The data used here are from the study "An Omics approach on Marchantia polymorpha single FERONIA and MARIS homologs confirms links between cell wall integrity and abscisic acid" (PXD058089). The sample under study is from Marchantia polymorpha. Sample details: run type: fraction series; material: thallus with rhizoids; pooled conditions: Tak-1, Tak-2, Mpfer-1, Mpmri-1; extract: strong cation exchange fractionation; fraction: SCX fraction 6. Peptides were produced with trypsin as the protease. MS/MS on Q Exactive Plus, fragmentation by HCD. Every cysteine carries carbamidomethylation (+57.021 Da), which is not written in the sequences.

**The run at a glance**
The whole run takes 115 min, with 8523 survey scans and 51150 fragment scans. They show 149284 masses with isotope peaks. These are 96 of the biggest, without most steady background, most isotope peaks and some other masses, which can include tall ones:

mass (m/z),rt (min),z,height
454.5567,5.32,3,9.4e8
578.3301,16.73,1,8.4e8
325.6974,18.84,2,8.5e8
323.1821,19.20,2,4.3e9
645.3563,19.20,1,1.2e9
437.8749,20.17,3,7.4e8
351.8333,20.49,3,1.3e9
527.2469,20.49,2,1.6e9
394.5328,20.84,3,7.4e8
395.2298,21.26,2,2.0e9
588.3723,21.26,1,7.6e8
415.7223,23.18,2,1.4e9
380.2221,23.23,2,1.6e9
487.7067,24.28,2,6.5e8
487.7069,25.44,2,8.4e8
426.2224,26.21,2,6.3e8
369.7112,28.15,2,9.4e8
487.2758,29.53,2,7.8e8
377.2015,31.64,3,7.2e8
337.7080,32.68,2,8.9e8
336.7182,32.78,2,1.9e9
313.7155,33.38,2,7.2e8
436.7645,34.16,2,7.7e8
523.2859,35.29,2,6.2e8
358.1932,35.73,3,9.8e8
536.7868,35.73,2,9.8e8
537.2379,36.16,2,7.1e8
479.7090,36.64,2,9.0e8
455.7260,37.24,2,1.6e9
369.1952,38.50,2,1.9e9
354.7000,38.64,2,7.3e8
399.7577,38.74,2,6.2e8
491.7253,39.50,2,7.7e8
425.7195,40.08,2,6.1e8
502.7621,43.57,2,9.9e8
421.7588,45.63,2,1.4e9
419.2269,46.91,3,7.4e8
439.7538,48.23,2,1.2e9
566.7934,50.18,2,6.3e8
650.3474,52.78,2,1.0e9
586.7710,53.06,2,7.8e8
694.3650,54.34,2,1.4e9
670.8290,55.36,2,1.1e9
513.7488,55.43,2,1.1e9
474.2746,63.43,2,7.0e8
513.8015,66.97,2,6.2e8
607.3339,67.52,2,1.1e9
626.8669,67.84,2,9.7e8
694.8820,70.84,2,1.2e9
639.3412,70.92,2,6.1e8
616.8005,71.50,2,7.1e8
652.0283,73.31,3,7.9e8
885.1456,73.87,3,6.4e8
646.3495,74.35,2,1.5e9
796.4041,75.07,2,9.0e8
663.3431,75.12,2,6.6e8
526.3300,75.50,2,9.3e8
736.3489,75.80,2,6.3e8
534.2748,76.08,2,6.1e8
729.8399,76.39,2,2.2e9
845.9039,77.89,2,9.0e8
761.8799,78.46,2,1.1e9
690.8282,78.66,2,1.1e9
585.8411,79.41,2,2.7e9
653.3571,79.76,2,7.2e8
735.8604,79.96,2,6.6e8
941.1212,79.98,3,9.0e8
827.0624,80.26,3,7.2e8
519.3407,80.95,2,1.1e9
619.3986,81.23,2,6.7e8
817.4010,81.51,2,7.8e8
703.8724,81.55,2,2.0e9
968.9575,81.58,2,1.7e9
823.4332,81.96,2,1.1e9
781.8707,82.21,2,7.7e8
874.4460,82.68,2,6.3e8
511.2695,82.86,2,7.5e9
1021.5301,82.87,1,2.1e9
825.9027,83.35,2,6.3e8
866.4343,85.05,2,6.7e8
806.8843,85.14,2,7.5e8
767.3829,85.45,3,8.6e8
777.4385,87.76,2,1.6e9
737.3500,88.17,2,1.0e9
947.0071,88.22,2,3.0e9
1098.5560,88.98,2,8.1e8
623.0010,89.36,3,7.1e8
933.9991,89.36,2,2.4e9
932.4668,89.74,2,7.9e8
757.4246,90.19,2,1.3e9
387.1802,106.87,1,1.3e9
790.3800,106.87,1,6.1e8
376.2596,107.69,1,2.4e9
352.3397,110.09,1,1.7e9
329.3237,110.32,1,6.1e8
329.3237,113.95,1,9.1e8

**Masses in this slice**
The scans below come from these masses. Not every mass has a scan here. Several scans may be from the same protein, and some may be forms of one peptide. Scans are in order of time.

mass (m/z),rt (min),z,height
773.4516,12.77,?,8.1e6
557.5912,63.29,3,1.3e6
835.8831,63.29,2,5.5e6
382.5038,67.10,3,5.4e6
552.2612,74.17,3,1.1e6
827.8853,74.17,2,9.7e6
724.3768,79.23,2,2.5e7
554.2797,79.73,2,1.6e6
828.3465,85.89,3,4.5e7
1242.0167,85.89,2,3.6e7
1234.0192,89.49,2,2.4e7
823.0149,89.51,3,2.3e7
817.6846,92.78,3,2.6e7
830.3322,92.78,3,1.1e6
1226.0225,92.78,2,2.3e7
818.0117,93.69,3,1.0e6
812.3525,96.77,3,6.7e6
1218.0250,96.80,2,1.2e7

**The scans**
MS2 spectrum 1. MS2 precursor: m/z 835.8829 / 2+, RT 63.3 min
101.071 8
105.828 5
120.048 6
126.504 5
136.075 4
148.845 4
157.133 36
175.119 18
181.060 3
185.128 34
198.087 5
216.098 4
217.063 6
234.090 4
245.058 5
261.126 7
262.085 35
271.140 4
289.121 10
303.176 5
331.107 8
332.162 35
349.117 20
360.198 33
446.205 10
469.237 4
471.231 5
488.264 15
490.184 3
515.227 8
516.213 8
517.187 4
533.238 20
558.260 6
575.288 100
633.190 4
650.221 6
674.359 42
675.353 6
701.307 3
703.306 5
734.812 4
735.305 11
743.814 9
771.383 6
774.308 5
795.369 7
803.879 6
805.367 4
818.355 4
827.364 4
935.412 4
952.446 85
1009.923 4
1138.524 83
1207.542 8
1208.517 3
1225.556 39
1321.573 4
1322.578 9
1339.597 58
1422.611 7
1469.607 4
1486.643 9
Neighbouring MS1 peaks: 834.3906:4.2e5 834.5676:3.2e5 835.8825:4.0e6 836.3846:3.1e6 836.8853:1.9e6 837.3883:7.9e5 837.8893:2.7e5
Peptide matches: {"AIM[+15.9949]NSWDYVSQGQR": "99%"}
Source protein: Ribulose bisphosphate carboxylase/oxygenase activase, chloroplastic (AXG93_3242s1460, A0A176WIP6)
Fragment annotation: 175.119 = y1, 303.176 = y2, 360.198 = y3, 575.288 = y5, 674.359 = y6, 952.446 = y8, 1138.524 = y9, 1225.556 = y10, 1339.597 = y11, 1486.643 = y12, 743.814 = y12^2, 185.128 = b2, 332.162 = b3, 446.205 = b4, 533.238 = b5, 471.231 = y4-17, 558.260 = y5-17, 935.412 = y8-17, 1207.542 = y10-18, 1322.578 = y11-17, 1469.607 = y12-17, 734.812 = y12-18^2, 735.305 = y12-17^2, 469.237 = b5-64, 515.227 = b5-18, 516.213 = b5-17, 701.307 = b6-18, 157.133 = a2, 803.879 = precursor-64^2, 827.364 = precursor-17^2, 198.087 = int SQ-18, 216.098 = int SQ, 234.090 = int M[+15.9949]N-28, 261.126 = int IM[+15.9949], 262.085 = int M[+15.9949]N, 331.107 = int M[+15.9949]NS-18, 349.117 = int M[+15.9949]NS, 101.071 = imm. Q, 136.075 = imm. Y

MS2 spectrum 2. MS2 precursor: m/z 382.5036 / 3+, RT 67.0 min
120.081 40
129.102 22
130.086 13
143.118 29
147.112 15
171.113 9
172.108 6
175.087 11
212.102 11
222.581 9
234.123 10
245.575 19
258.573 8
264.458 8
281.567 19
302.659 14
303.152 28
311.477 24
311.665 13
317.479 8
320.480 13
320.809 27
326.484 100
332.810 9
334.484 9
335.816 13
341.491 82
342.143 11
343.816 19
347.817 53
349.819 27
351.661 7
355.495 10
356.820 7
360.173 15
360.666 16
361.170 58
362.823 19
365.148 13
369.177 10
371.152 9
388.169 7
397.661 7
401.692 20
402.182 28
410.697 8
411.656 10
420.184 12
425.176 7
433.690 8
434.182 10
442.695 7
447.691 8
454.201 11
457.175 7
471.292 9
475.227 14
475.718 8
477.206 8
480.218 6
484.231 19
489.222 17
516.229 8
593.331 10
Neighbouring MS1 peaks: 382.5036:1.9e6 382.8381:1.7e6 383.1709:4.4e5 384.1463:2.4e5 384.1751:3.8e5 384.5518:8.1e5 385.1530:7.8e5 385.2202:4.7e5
Peptide matches: {"NFM[+15.9949]DLPNIK and a calcium ion in place of two protons (+37.947 Da), position not fixed by the fragments": "40%"}
Source protein: Ribulose bisphosphate carboxylase/oxygenase activase, chloroplastic (AXG93_3242s1460, A0A176WIP6), if the peptide is right
Fragment annotation: 147.112 = y1, 471.292 = y4, 369.177 = y6^2, 442.695 = y7^2, 516.229 = y8^2, 129.102 = y1-18, 130.086 = y1-17, 360.173 = y6-18^2, 360.666 = y6-17^2, 410.697 = y7-64^2, 433.690 = y7-18^2, 434.182 = y7-17^2, 484.231 = y8-64^2, 234.123 = a2, 361.170 = precursor-64^3, 120.081 = imm. F

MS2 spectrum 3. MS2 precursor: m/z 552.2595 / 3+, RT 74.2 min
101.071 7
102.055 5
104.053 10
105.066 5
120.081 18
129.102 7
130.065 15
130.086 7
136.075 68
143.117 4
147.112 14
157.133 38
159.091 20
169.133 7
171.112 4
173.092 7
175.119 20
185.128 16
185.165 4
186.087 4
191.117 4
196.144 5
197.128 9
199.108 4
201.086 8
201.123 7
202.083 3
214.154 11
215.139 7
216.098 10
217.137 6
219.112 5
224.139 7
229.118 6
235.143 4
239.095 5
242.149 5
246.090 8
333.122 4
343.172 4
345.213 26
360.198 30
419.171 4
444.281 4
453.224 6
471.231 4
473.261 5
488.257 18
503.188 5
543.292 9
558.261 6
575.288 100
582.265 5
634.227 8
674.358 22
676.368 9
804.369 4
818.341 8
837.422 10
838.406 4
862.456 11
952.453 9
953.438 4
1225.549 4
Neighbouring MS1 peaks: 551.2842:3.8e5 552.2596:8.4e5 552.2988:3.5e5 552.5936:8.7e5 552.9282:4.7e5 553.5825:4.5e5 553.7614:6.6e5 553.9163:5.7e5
Relative to scan 1, this peptide measures about 15.99 Da lighter. Recurring here: scan 1's b2, y1, y3, y5, y6, y8 and y10.
Peptide matches: {"AIMNSWDYVSQGQR": "99%"}
Source protein: Ribulose bisphosphate carboxylase/oxygenase activase, chloroplastic (AXG93_3242s1460, A0A176WIP6)
Fragment annotation: 175.119 = y1, 360.198 = y3, 488.257 = y4, 575.288 = y5, 674.358 = y6, 837.422 = y7, 952.453 = y8, 1225.549 = y10, 185.128 = b2, 818.341 = b7, 343.172 = y3-17, 471.231 = y4-17, 558.261 = y5-17, 157.133 = a2, 186.087 = int QG, 202.083 = int NS, 216.098 = int SQ, 246.090 = int MN, 333.122 = int MNS, 503.188 = int NSWD, 101.071 = imm. Q, 104.053 = imm. M, 136.075 = imm. Y, 159.091 = imm. W

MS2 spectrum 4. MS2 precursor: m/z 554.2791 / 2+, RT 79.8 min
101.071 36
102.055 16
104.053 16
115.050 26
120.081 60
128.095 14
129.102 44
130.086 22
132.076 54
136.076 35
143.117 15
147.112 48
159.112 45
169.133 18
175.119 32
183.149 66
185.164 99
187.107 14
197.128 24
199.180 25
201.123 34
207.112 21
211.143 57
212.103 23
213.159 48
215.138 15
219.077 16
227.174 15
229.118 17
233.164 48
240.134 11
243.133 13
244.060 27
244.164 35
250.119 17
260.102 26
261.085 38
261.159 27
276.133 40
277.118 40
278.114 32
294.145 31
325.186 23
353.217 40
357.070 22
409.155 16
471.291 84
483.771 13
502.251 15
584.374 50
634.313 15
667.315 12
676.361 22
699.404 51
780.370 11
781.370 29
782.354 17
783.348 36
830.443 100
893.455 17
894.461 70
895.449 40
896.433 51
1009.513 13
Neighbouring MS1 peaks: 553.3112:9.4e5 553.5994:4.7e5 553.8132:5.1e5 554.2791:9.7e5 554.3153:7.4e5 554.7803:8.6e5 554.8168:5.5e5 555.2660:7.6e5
Peptide matches: {"NFM[+15.9949]DLPNIK": "99%"}
Source protein: Ribulose bisphosphate carboxylase/oxygenase activase, chloroplastic (AXG93_3242s1460, A0A176WIP6)
Fragment annotation: 147.112 = y1, 471.291 = y4, 584.374 = y5, 699.404 = y6, 409.155 = b3, 129.102 = y1-18, 130.086 = y1-17, 104.053 = imm. M, 120.081 = imm. F

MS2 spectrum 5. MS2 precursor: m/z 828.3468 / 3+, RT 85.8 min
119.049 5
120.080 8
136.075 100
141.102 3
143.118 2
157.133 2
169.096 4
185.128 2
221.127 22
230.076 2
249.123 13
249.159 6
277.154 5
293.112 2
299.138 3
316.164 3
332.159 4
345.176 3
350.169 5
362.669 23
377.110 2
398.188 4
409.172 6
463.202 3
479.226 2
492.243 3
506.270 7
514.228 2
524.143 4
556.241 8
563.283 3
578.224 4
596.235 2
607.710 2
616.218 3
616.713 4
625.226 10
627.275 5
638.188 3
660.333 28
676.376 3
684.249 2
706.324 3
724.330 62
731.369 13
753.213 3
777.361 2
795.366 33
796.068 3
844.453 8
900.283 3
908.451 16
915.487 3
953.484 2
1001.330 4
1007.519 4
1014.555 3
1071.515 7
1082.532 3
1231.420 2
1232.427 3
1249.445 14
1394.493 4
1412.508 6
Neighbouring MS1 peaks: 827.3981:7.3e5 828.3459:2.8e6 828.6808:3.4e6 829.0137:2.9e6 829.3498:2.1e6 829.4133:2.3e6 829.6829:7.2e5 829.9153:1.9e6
Peptide matches: {"TFTFDNM[+31.9898]MNDYYIAPAFM[+15.9949]DK": "45%", "TFTFDNMM[+31.9898]NDYYIAPAFM[+15.9949]DK": "40%"}
The doubt is over which residue is modified.
Source protein: Ribulose bisphosphate carboxylase/oxygenase activase, chloroplastic (AXG93_3242s1460, A0A176WIP6)
Fragment annotation, assuming the first: 409.172 = y3, 556.241 = y4, 627.275 = y5, 724.330 = y6, 362.669 = y6^2, 795.366 = y7, 398.188 = y7^2, 908.451 = y8, 1071.515 = y9, 249.123 = b2, 350.169 = b3, 1249.445 = b10, 1412.508 = b11, 345.176 = y3-64, 492.243 = y4-64, 563.283 = y5-64, 660.333 = y6-64, 706.324 = y6-18, 731.369 = y7-64, 777.361 = y7-18, 844.453 = y8-64, 1007.519 = y9-64, 332.159 = b3-18, 479.226 = b4-18, 1232.427 = b10-17, 1394.493 = b11-18, 221.127 = a2, 141.102 = int AP-28, 157.133 = int IA-28, 169.096 = int AP, 185.128 = int IA, 230.076 = int DN, 249.159 = int YI-28, 277.154 = int YI, 316.164 = int PAF, 463.202 = int PAFM[+15.9949], 524.143 = int DNM[+31.9898]M, 578.224 = int PAFM[+15.9949]D, 120.080 = imm. F, 136.075 = imm. Y

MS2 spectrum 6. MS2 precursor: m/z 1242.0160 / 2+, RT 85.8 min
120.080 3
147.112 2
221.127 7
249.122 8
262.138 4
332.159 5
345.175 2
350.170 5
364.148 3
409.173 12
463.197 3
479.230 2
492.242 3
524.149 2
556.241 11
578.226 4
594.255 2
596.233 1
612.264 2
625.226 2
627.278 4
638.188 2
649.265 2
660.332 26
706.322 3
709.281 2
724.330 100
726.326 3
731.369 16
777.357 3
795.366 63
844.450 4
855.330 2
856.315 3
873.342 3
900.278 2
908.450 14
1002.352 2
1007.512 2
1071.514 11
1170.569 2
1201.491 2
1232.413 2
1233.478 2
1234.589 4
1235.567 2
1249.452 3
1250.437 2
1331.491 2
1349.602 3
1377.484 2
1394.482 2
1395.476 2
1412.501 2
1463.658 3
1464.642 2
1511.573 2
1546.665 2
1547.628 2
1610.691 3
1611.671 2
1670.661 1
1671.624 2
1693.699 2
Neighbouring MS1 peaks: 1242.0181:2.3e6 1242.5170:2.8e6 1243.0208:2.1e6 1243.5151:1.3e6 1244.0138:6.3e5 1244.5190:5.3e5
Peptide matches: {"TFTFDNMM[+31.9898]NDYYIAPAFM[+15.9949]DK": "55%", "TFTFDNM[+31.9898]MNDYYIAPAFM[+15.9949]DK": "35%"}
The doubt is over which residue is modified.
Source protein: Ribulose bisphosphate carboxylase/oxygenase activase, chloroplastic (AXG93_3242s1460, A0A176WIP6)
Fragment annotation, assuming the first: 147.112 = y1, 262.138 = y2, 409.173 = y3, 556.241 = y4, 627.278 = y5, 724.330 = y6, 795.366 = y7, 908.450 = y8, 1071.514 = y9, 1349.602 = y11, 1463.658 = y12, 249.122 = b2, 350.170 = b3, 612.264 = b5, 1249.452 = b10, 1412.501 = b11, 345.175 = y3-64, 492.242 = y4-64, 660.332 = y6-64, 706.322 = y6-18, 731.369 = y7-64, 777.357 = y7-18, 844.450 = y8-64, 1007.512 = y9-64, 332.159 = b3-18, 479.230 = b4-18, 594.255 = b5-18, 709.281 = b6-17, 1232.413 = b10-17, 1395.476 = b11-17, 1671.624 = b13-17, 221.127 = a2, 364.148 = int TFD, 463.197 = int PAFM[+15.9949], 524.149 = int DNMM[+31.9898], 578.226 = int PAFM[+15.9949]D, 120.080 = imm. F

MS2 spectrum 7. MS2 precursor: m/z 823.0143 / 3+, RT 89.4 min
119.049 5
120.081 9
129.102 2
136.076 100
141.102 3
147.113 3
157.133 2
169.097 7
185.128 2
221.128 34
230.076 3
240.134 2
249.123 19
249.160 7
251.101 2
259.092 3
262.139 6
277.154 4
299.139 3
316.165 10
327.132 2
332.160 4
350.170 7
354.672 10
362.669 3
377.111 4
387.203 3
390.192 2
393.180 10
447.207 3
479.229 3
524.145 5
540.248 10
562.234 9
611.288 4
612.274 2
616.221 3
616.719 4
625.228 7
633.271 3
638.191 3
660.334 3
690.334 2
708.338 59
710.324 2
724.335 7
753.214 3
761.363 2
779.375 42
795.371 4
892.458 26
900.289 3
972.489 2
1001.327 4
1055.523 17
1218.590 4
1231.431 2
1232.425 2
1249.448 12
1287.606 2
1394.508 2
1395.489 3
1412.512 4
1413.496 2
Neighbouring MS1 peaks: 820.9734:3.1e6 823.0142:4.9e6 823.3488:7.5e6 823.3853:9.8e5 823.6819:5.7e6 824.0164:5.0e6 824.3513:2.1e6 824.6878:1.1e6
Peptide matches: {"TFTFDNM[+15.9949]M[+15.9949]NDYYIAPAFMDK": "99%"}
Source protein: Ribulose bisphosphate carboxylase/oxygenase activase, chloroplastic (AXG93_3242s1460, A0A176WIP6)
Fragment annotation: 147.113 = y1, 262.139 = y2, 393.180 = y3, 540.248 = y4, 611.288 = y5, 708.338 = y6, 354.672 = y6^2, 779.375 = y7, 390.192 = y7^2, 892.458 = y8, 1055.523 = y9, 1218.590 = y10, 724.335 = y12^2, 249.123 = b2, 350.170 = b3, 1249.448 = b10, 1412.512 = b11, 129.102 = y1-18, 690.334 = y6-18, 761.363 = y7-18, 332.160 = b3-18, 479.229 = b4-18, 1231.431 = b10-18, 1232.425 = b10-17, 1394.508 = b11-18, 1395.489 = b11-17, 221.128 = a2, 141.102 = int AP-28, 157.133 = int IA-28, 169.097 = int AP, 185.128 = int IA, 230.076 = int DN, 240.134 = int APA, 249.160 = int YI-28, 277.154 = int YI, 299.139 = int YY-28, 316.165 = int PAF, 327.132 = int YY, 377.111 = int DNM[+15.9949], 387.203 = int APAF, 447.207 = int PAFM, 524.145 = int DNM[+15.9949]M[+15.9949], 562.234 = int PAFMD, 120.081 = imm. F, 136.076 = imm. Y

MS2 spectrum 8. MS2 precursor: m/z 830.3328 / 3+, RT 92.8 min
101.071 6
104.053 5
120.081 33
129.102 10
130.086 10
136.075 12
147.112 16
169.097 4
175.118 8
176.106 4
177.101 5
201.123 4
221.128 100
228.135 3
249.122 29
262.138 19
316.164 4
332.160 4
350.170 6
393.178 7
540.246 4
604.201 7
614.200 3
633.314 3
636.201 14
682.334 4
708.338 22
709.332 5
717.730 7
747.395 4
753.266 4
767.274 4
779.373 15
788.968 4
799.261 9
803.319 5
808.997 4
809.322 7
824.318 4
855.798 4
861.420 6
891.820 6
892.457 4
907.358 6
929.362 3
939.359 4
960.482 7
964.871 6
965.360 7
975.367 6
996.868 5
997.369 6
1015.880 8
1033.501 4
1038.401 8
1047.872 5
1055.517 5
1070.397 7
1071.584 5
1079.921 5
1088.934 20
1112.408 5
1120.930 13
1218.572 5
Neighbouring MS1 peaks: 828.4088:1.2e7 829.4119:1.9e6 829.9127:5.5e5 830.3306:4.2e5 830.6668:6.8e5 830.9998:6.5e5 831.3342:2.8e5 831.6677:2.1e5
Compared with scan 7, this peptide measures about 21.96 Da heavier. Recurring here: scan 7's y2, y3, y4, y6, y7, y8, y9 and y10.
Peptide matches: {"TFTFDNM[+15.9949]MNDYYIAPAFMDK with a calcium ion in place of two protons (+37.947 Da) (unlocalised)": "55%", "TFTFDNMM[+15.9949]NDYYIAPAFMDK and a calcium ion in place of two protons (+37.947 Da), position not fixed by the fragments": "35%"}
The doubt is over which residue is modified.
Source protein: Ribulose bisphosphate carboxylase/oxygenase activase, chloroplastic (AXG93_3242s1460, A0A176WIP6)
Fragment annotation, assuming the first: 147.112 = y1, 262.138 = y2, 393.178 = y3, 540.246 = y4, 708.338 = y6, 779.373 = y7, 892.457 = y8, 1055.517 = y9, 1218.572 = y10, 939.359 = y15^2, 996.868 = y16^2, 1070.397 = y17^2, 1120.930 = y18^2, 249.122 = b2, 350.170 = b3, 129.102 = y1-18, 130.086 = y1-17, 907.358 = y15-64^2, 964.871 = y16-64^2, 1038.401 = y17-64^2, 1088.934 = y18-64^2, 1112.408 = y18-17^2, 332.160 = b3-18, 221.128 = a2, 808.997 = precursor-64^3, 824.318 = precursor-18^3, 169.097 = int AP, 316.164 = int PAF, 104.053 = imm. M, 120.081 = imm. F, 136.075 = imm. Y, 997.369 = y16^2 iso1

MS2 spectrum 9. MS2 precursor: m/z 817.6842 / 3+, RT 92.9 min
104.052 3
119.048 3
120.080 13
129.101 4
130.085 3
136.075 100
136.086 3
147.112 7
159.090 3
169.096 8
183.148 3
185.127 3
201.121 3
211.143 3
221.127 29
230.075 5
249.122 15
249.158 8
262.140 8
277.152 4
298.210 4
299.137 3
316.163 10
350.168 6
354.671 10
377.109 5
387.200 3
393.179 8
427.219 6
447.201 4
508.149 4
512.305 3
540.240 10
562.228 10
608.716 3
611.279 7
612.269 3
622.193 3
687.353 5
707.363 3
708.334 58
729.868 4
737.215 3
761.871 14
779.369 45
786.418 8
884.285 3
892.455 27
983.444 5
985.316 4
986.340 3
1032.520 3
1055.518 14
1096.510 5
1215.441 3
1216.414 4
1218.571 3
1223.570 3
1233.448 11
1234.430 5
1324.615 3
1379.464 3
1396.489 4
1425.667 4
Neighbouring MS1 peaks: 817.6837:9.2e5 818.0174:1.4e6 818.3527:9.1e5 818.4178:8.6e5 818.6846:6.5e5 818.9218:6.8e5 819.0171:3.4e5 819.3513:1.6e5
Relative to scan 7, the neutral mass is about 15.99 Da lighter. Shared peaks include scan 7's y4, y5, y6, y6^2, y7, y8, y9 and y10. Shifted by that mass: scan 7's b10 to 1233.448.
Peptide matches: {"TFTFDNM[+15.9949]MNDYYIAPAFMDK": "50%", "TFTFDNMM[+15.9949]NDYYIAPAFMDK": "45%"}
The doubt is over which residue is modified.
Source protein: Ribulose bisphosphate carboxylase/oxygenase activase, chloroplastic (AXG93_3242s1460, A0A176WIP6)
Fragment annotation, assuming the first: 147.112 = y1, 262.140 = y2, 393.179 = y3, 540.240 = y4, 611.279 = y5, 708.334 = y6, 354.671 = y6^2, 779.369 = y7, 892.455 = y8, 1055.518 = y9, 1218.571 = y10, 249.122 = b2, 350.168 = b3, 612.269 = b5, 1233.448 = b10, 129.101 = y1-18, 130.085 = y1-17, 1215.441 = b10-18, 1216.414 = b10-17, 221.127 = a2, 169.096 = int AP, 185.127 = int IA, 230.075 = int DN, 249.158 = int YI-28, 277.152 = int YI, 316.163 = int PAF, 377.109 = int DNM[+15.9949], 387.200 = int APAF, 447.201 = int PAFM, 508.149 = int DNM[+15.9949]M, 562.228 = int PAFMD, 104.052 = imm. M, 120.080 = imm. F, 136.075 = imm. Y

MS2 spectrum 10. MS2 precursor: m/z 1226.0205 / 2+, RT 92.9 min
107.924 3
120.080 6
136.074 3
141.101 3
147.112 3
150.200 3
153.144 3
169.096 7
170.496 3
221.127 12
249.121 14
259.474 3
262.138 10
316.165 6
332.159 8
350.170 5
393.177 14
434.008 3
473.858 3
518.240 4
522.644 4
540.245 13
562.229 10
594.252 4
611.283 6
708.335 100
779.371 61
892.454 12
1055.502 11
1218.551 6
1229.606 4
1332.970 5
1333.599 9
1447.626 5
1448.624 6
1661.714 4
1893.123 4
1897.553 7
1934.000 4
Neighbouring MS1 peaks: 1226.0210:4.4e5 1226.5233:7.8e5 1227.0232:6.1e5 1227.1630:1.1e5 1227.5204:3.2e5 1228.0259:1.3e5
Against scan 7, the neutral mass is about 15.99 Da lighter. The peaks in common include that scan's y2, y3, y4, y5, y6, y7, y8 and y9.
Peptide matches: {"TFTFDNM[+15.9949]MNDYYIAPAFMDK": "50%", "TFTFDNMM[+15.9949]NDYYIAPAFMDK": "50%"}
The doubt is over which residue is modified.
Source protein: Ribulose bisphosphate carboxylase/oxygenase activase, chloroplastic (AXG93_3242s1460, A0A176WIP6)
Fragment annotation, assuming the first: 147.112 = y1, 262.138 = y2, 393.177 = y3, 540.245 = y4, 611.283 = y5, 708.335 = y6, 779.371 = y7, 892.454 = y8, 1055.502 = y9, 1333.599 = y11, 249.121 = b2, 350.170 = b3, 1661.714 = y14-64, 332.159 = b3-18, 594.252 = b5-18, 221.127 = a2, 141.101 = int AP-28, 169.096 = int AP, 316.165 = int PAF, 562.229 = int PAFMD, 120.080 = imm. F, 136.074 = imm. Y

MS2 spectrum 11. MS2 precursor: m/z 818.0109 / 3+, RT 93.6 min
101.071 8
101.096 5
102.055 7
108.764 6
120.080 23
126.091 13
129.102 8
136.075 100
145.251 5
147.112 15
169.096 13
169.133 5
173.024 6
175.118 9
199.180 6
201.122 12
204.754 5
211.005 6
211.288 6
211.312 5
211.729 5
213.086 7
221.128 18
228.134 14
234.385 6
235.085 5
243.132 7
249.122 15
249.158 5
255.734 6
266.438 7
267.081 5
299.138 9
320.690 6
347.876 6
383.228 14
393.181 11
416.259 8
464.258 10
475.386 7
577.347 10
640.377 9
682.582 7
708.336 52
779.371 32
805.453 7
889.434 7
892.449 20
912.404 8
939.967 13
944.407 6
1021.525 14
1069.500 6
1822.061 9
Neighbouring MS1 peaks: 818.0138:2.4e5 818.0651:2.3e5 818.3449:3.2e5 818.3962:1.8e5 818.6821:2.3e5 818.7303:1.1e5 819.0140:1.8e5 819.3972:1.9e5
Peptide matches: {"TFTFDN[+0.9840]M[+15.9949]MNDYYIAPAFMDK": "45%", "TFTFDNM[+15.9949]MN[+0.9840]DYYIAPAFMDK": "40%"}
Source protein: Ribulose bisphosphate carboxylase/oxygenase activase, chloroplastic (AXG93_3242s1460, A0A176WIP6)
Fragment annotation, assuming the first: 147.112 = y1, 393.181 = y3, 708.336 = y6, 779.371 = y7, 892.449 = y8, 249.122 = b2, 129.102 = y1-18, 221.128 = a2, 169.096 = int AP, 120.080 = imm. F, 136.075 = imm. Y

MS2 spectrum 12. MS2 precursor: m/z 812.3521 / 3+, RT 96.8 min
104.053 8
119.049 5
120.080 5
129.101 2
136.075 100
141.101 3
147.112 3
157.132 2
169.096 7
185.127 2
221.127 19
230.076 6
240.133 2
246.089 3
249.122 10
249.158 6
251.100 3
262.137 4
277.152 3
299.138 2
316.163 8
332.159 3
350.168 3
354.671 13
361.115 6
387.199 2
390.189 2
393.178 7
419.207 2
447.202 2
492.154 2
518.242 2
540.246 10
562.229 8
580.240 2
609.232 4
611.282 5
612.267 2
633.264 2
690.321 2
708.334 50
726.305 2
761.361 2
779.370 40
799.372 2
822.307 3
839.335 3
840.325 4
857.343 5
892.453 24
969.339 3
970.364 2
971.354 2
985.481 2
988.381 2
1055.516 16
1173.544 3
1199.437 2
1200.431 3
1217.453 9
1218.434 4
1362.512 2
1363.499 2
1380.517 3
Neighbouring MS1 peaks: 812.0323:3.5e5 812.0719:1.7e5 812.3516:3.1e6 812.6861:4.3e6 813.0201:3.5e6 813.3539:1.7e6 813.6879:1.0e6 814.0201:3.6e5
Against scan 7, this peptide measures about 31.99 Da lighter. Recurring here: that scan's y4, y5, y6, y6^2, y7, y7^2, y8 and y9. Moved by the same mass: that scan's b10 to 1217.453, b11 to 1380.517.
Peptide matches: {"TFTFDNMMNDYYIAPAFMDK": "99%"}
Source protein: Ribulose bisphosphate carboxylase/oxygenase activase, chloroplastic (AXG93_3242s1460, A0A176WIP6)
Fragment annotation: 147.112 = y1, 262.137 = y2, 393.178 = y3, 540.246 = y4, 611.282 = y5, 708.334 = y6, 354.671 = y6^2, 779.370 = y7, 390.189 = y7^2, 892.453 = y8, 1055.516 = y9, 249.122 = b2, 350.168 = b3, 612.267 = b5, 726.305 = b6, 857.343 = b7, 988.381 = b8, 1217.453 = b10, 1380.517 = b11, 129.101 = y1-18, 690.321 = y6-18, 761.361 = y7-18, 332.159 = b3-18, 839.335 = b7-18, 840.325 = b7-17, 971.354 = b8-17, 1199.437 = b10-18, 1200.431 = b10-17, 1362.512 = b11-18, 1363.499 = b11-17, 221.127 = a2, 141.101 = int AP-28, 157.132 = int IA-28, 169.096 = int AP, 185.127 = int IA, 230.076 = int DN, 240.133 = int APA, 246.089 = int NM, 249.158 = int YI-28, 277.152 = int YI, 316.163 = int PAF, 361.115 = int DNM, 387.199 = int APAF, 447.202 = int PAFM, 492.154 = int DNMM, 562.229 = int PAFMD, 104.053 = imm. M, 120.080 = imm. F, 136.075 = imm. Y

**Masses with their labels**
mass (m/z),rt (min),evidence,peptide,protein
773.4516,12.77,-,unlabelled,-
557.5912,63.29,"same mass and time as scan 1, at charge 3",AIM[+15.9949]NSWDYVSQGQR,"Ribulose bisphosphate carboxylase/oxygenase activase, chloroplastic (A0A176WIP6)"
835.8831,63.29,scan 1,AIM[+15.9949]NSWDYVSQGQR,"Ribulose bisphosphate carboxylase/oxygenase activase, chloroplastic (A0A176WIP6)"
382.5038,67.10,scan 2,"NFM[+15.9949]DLPNIK plus a calcium ion in place of two protons (+37.947 Da), site not determined (only a guess)","Ribulose bisphosphate carboxylase/oxygenase activase, chloroplastic (A0A176WIP6), if the peptide is right"
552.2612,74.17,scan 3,AIMNSWDYVSQGQR,"Ribulose bisphosphate carboxylase/oxygenase activase, chloroplastic (A0A176WIP6)"
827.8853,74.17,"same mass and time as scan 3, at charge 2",AIMNSWDYVSQGQR,"Ribulose bisphosphate carboxylase/oxygenase activase, chloroplastic (A0A176WIP6)"
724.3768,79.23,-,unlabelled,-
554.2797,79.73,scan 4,NFM[+15.9949]DLPNIK,"Ribulose bisphosphate carboxylase/oxygenase activase, chloroplastic (A0A176WIP6)"
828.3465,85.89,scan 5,TFTFDNM[+31.9898]MNDYYIAPAFM[+15.9949]DK (site uncertain),"Ribulose bisphosphate carboxylase/oxygenase activase, chloroplastic (A0A176WIP6)"
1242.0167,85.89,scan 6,TFTFDNMM[+31.9898]NDYYIAPAFM[+15.9949]DK (site uncertain),"Ribulose bisphosphate carboxylase/oxygenase activase, chloroplastic (A0A176WIP6)"
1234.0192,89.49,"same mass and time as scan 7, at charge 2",TFTFDNM[+15.9949]M[+15.9949]NDYYIAPAFMDK,"Ribulose bisphosphate carboxylase/oxygenase activase, chloroplastic (A0A176WIP6)"
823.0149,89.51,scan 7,TFTFDNM[+15.9949]M[+15.9949]NDYYIAPAFMDK,"Ribulose bisphosphate carboxylase/oxygenase activase, chloroplastic (A0A176WIP6)"
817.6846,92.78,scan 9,TFTFDNM[+15.9949]MNDYYIAPAFMDK (site uncertain),"Ribulose bisphosphate carboxylase/oxygenase activase, chloroplastic (A0A176WIP6)"
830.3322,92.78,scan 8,TFTFDNM[+15.9949]MNDYYIAPAFMDK with a calcium ion in place of two protons (+37.947 Da) (unlocalised) (site uncertain),"Ribulose bisphosphate carboxylase/oxygenase activase, chloroplastic (A0A176WIP6)"
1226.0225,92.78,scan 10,TFTFDNM[+15.9949]MNDYYIAPAFMDK (site uncertain),"Ribulose bisphosphate carboxylase/oxygenase activase, chloroplastic (A0A176WIP6)"
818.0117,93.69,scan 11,TFTFDN[+0.9840]M[+15.9949]MNDYYIAPAFMDK (uncertain),"Ribulose bisphosphate carboxylase/oxygenase activase, chloroplastic (A0A176WIP6)"
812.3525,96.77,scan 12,TFTFDNMMNDYYIAPAFMDK,"Ribulose bisphosphate carboxylase/oxygenase activase, chloroplastic (A0A176WIP6)"
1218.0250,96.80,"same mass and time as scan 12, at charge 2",TFTFDNMMNDYYIAPAFMDK,"Ribulose bisphosphate carboxylase/oxygenase activase, chloroplastic (A0A176WIP6)"

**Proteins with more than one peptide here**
- Scans 1, 3, 4, 5, 6, 7, 8, 9, 10, 11 and 12: 3 peptides of Ribulose bisphosphate carboxylase/oxygenase activase, chloroplastic (AXG93_3242s1460, A0A176WIP6). These scans cover residues 107-140 and 148-156 of its 479 residues. Scan 2 may belong here too.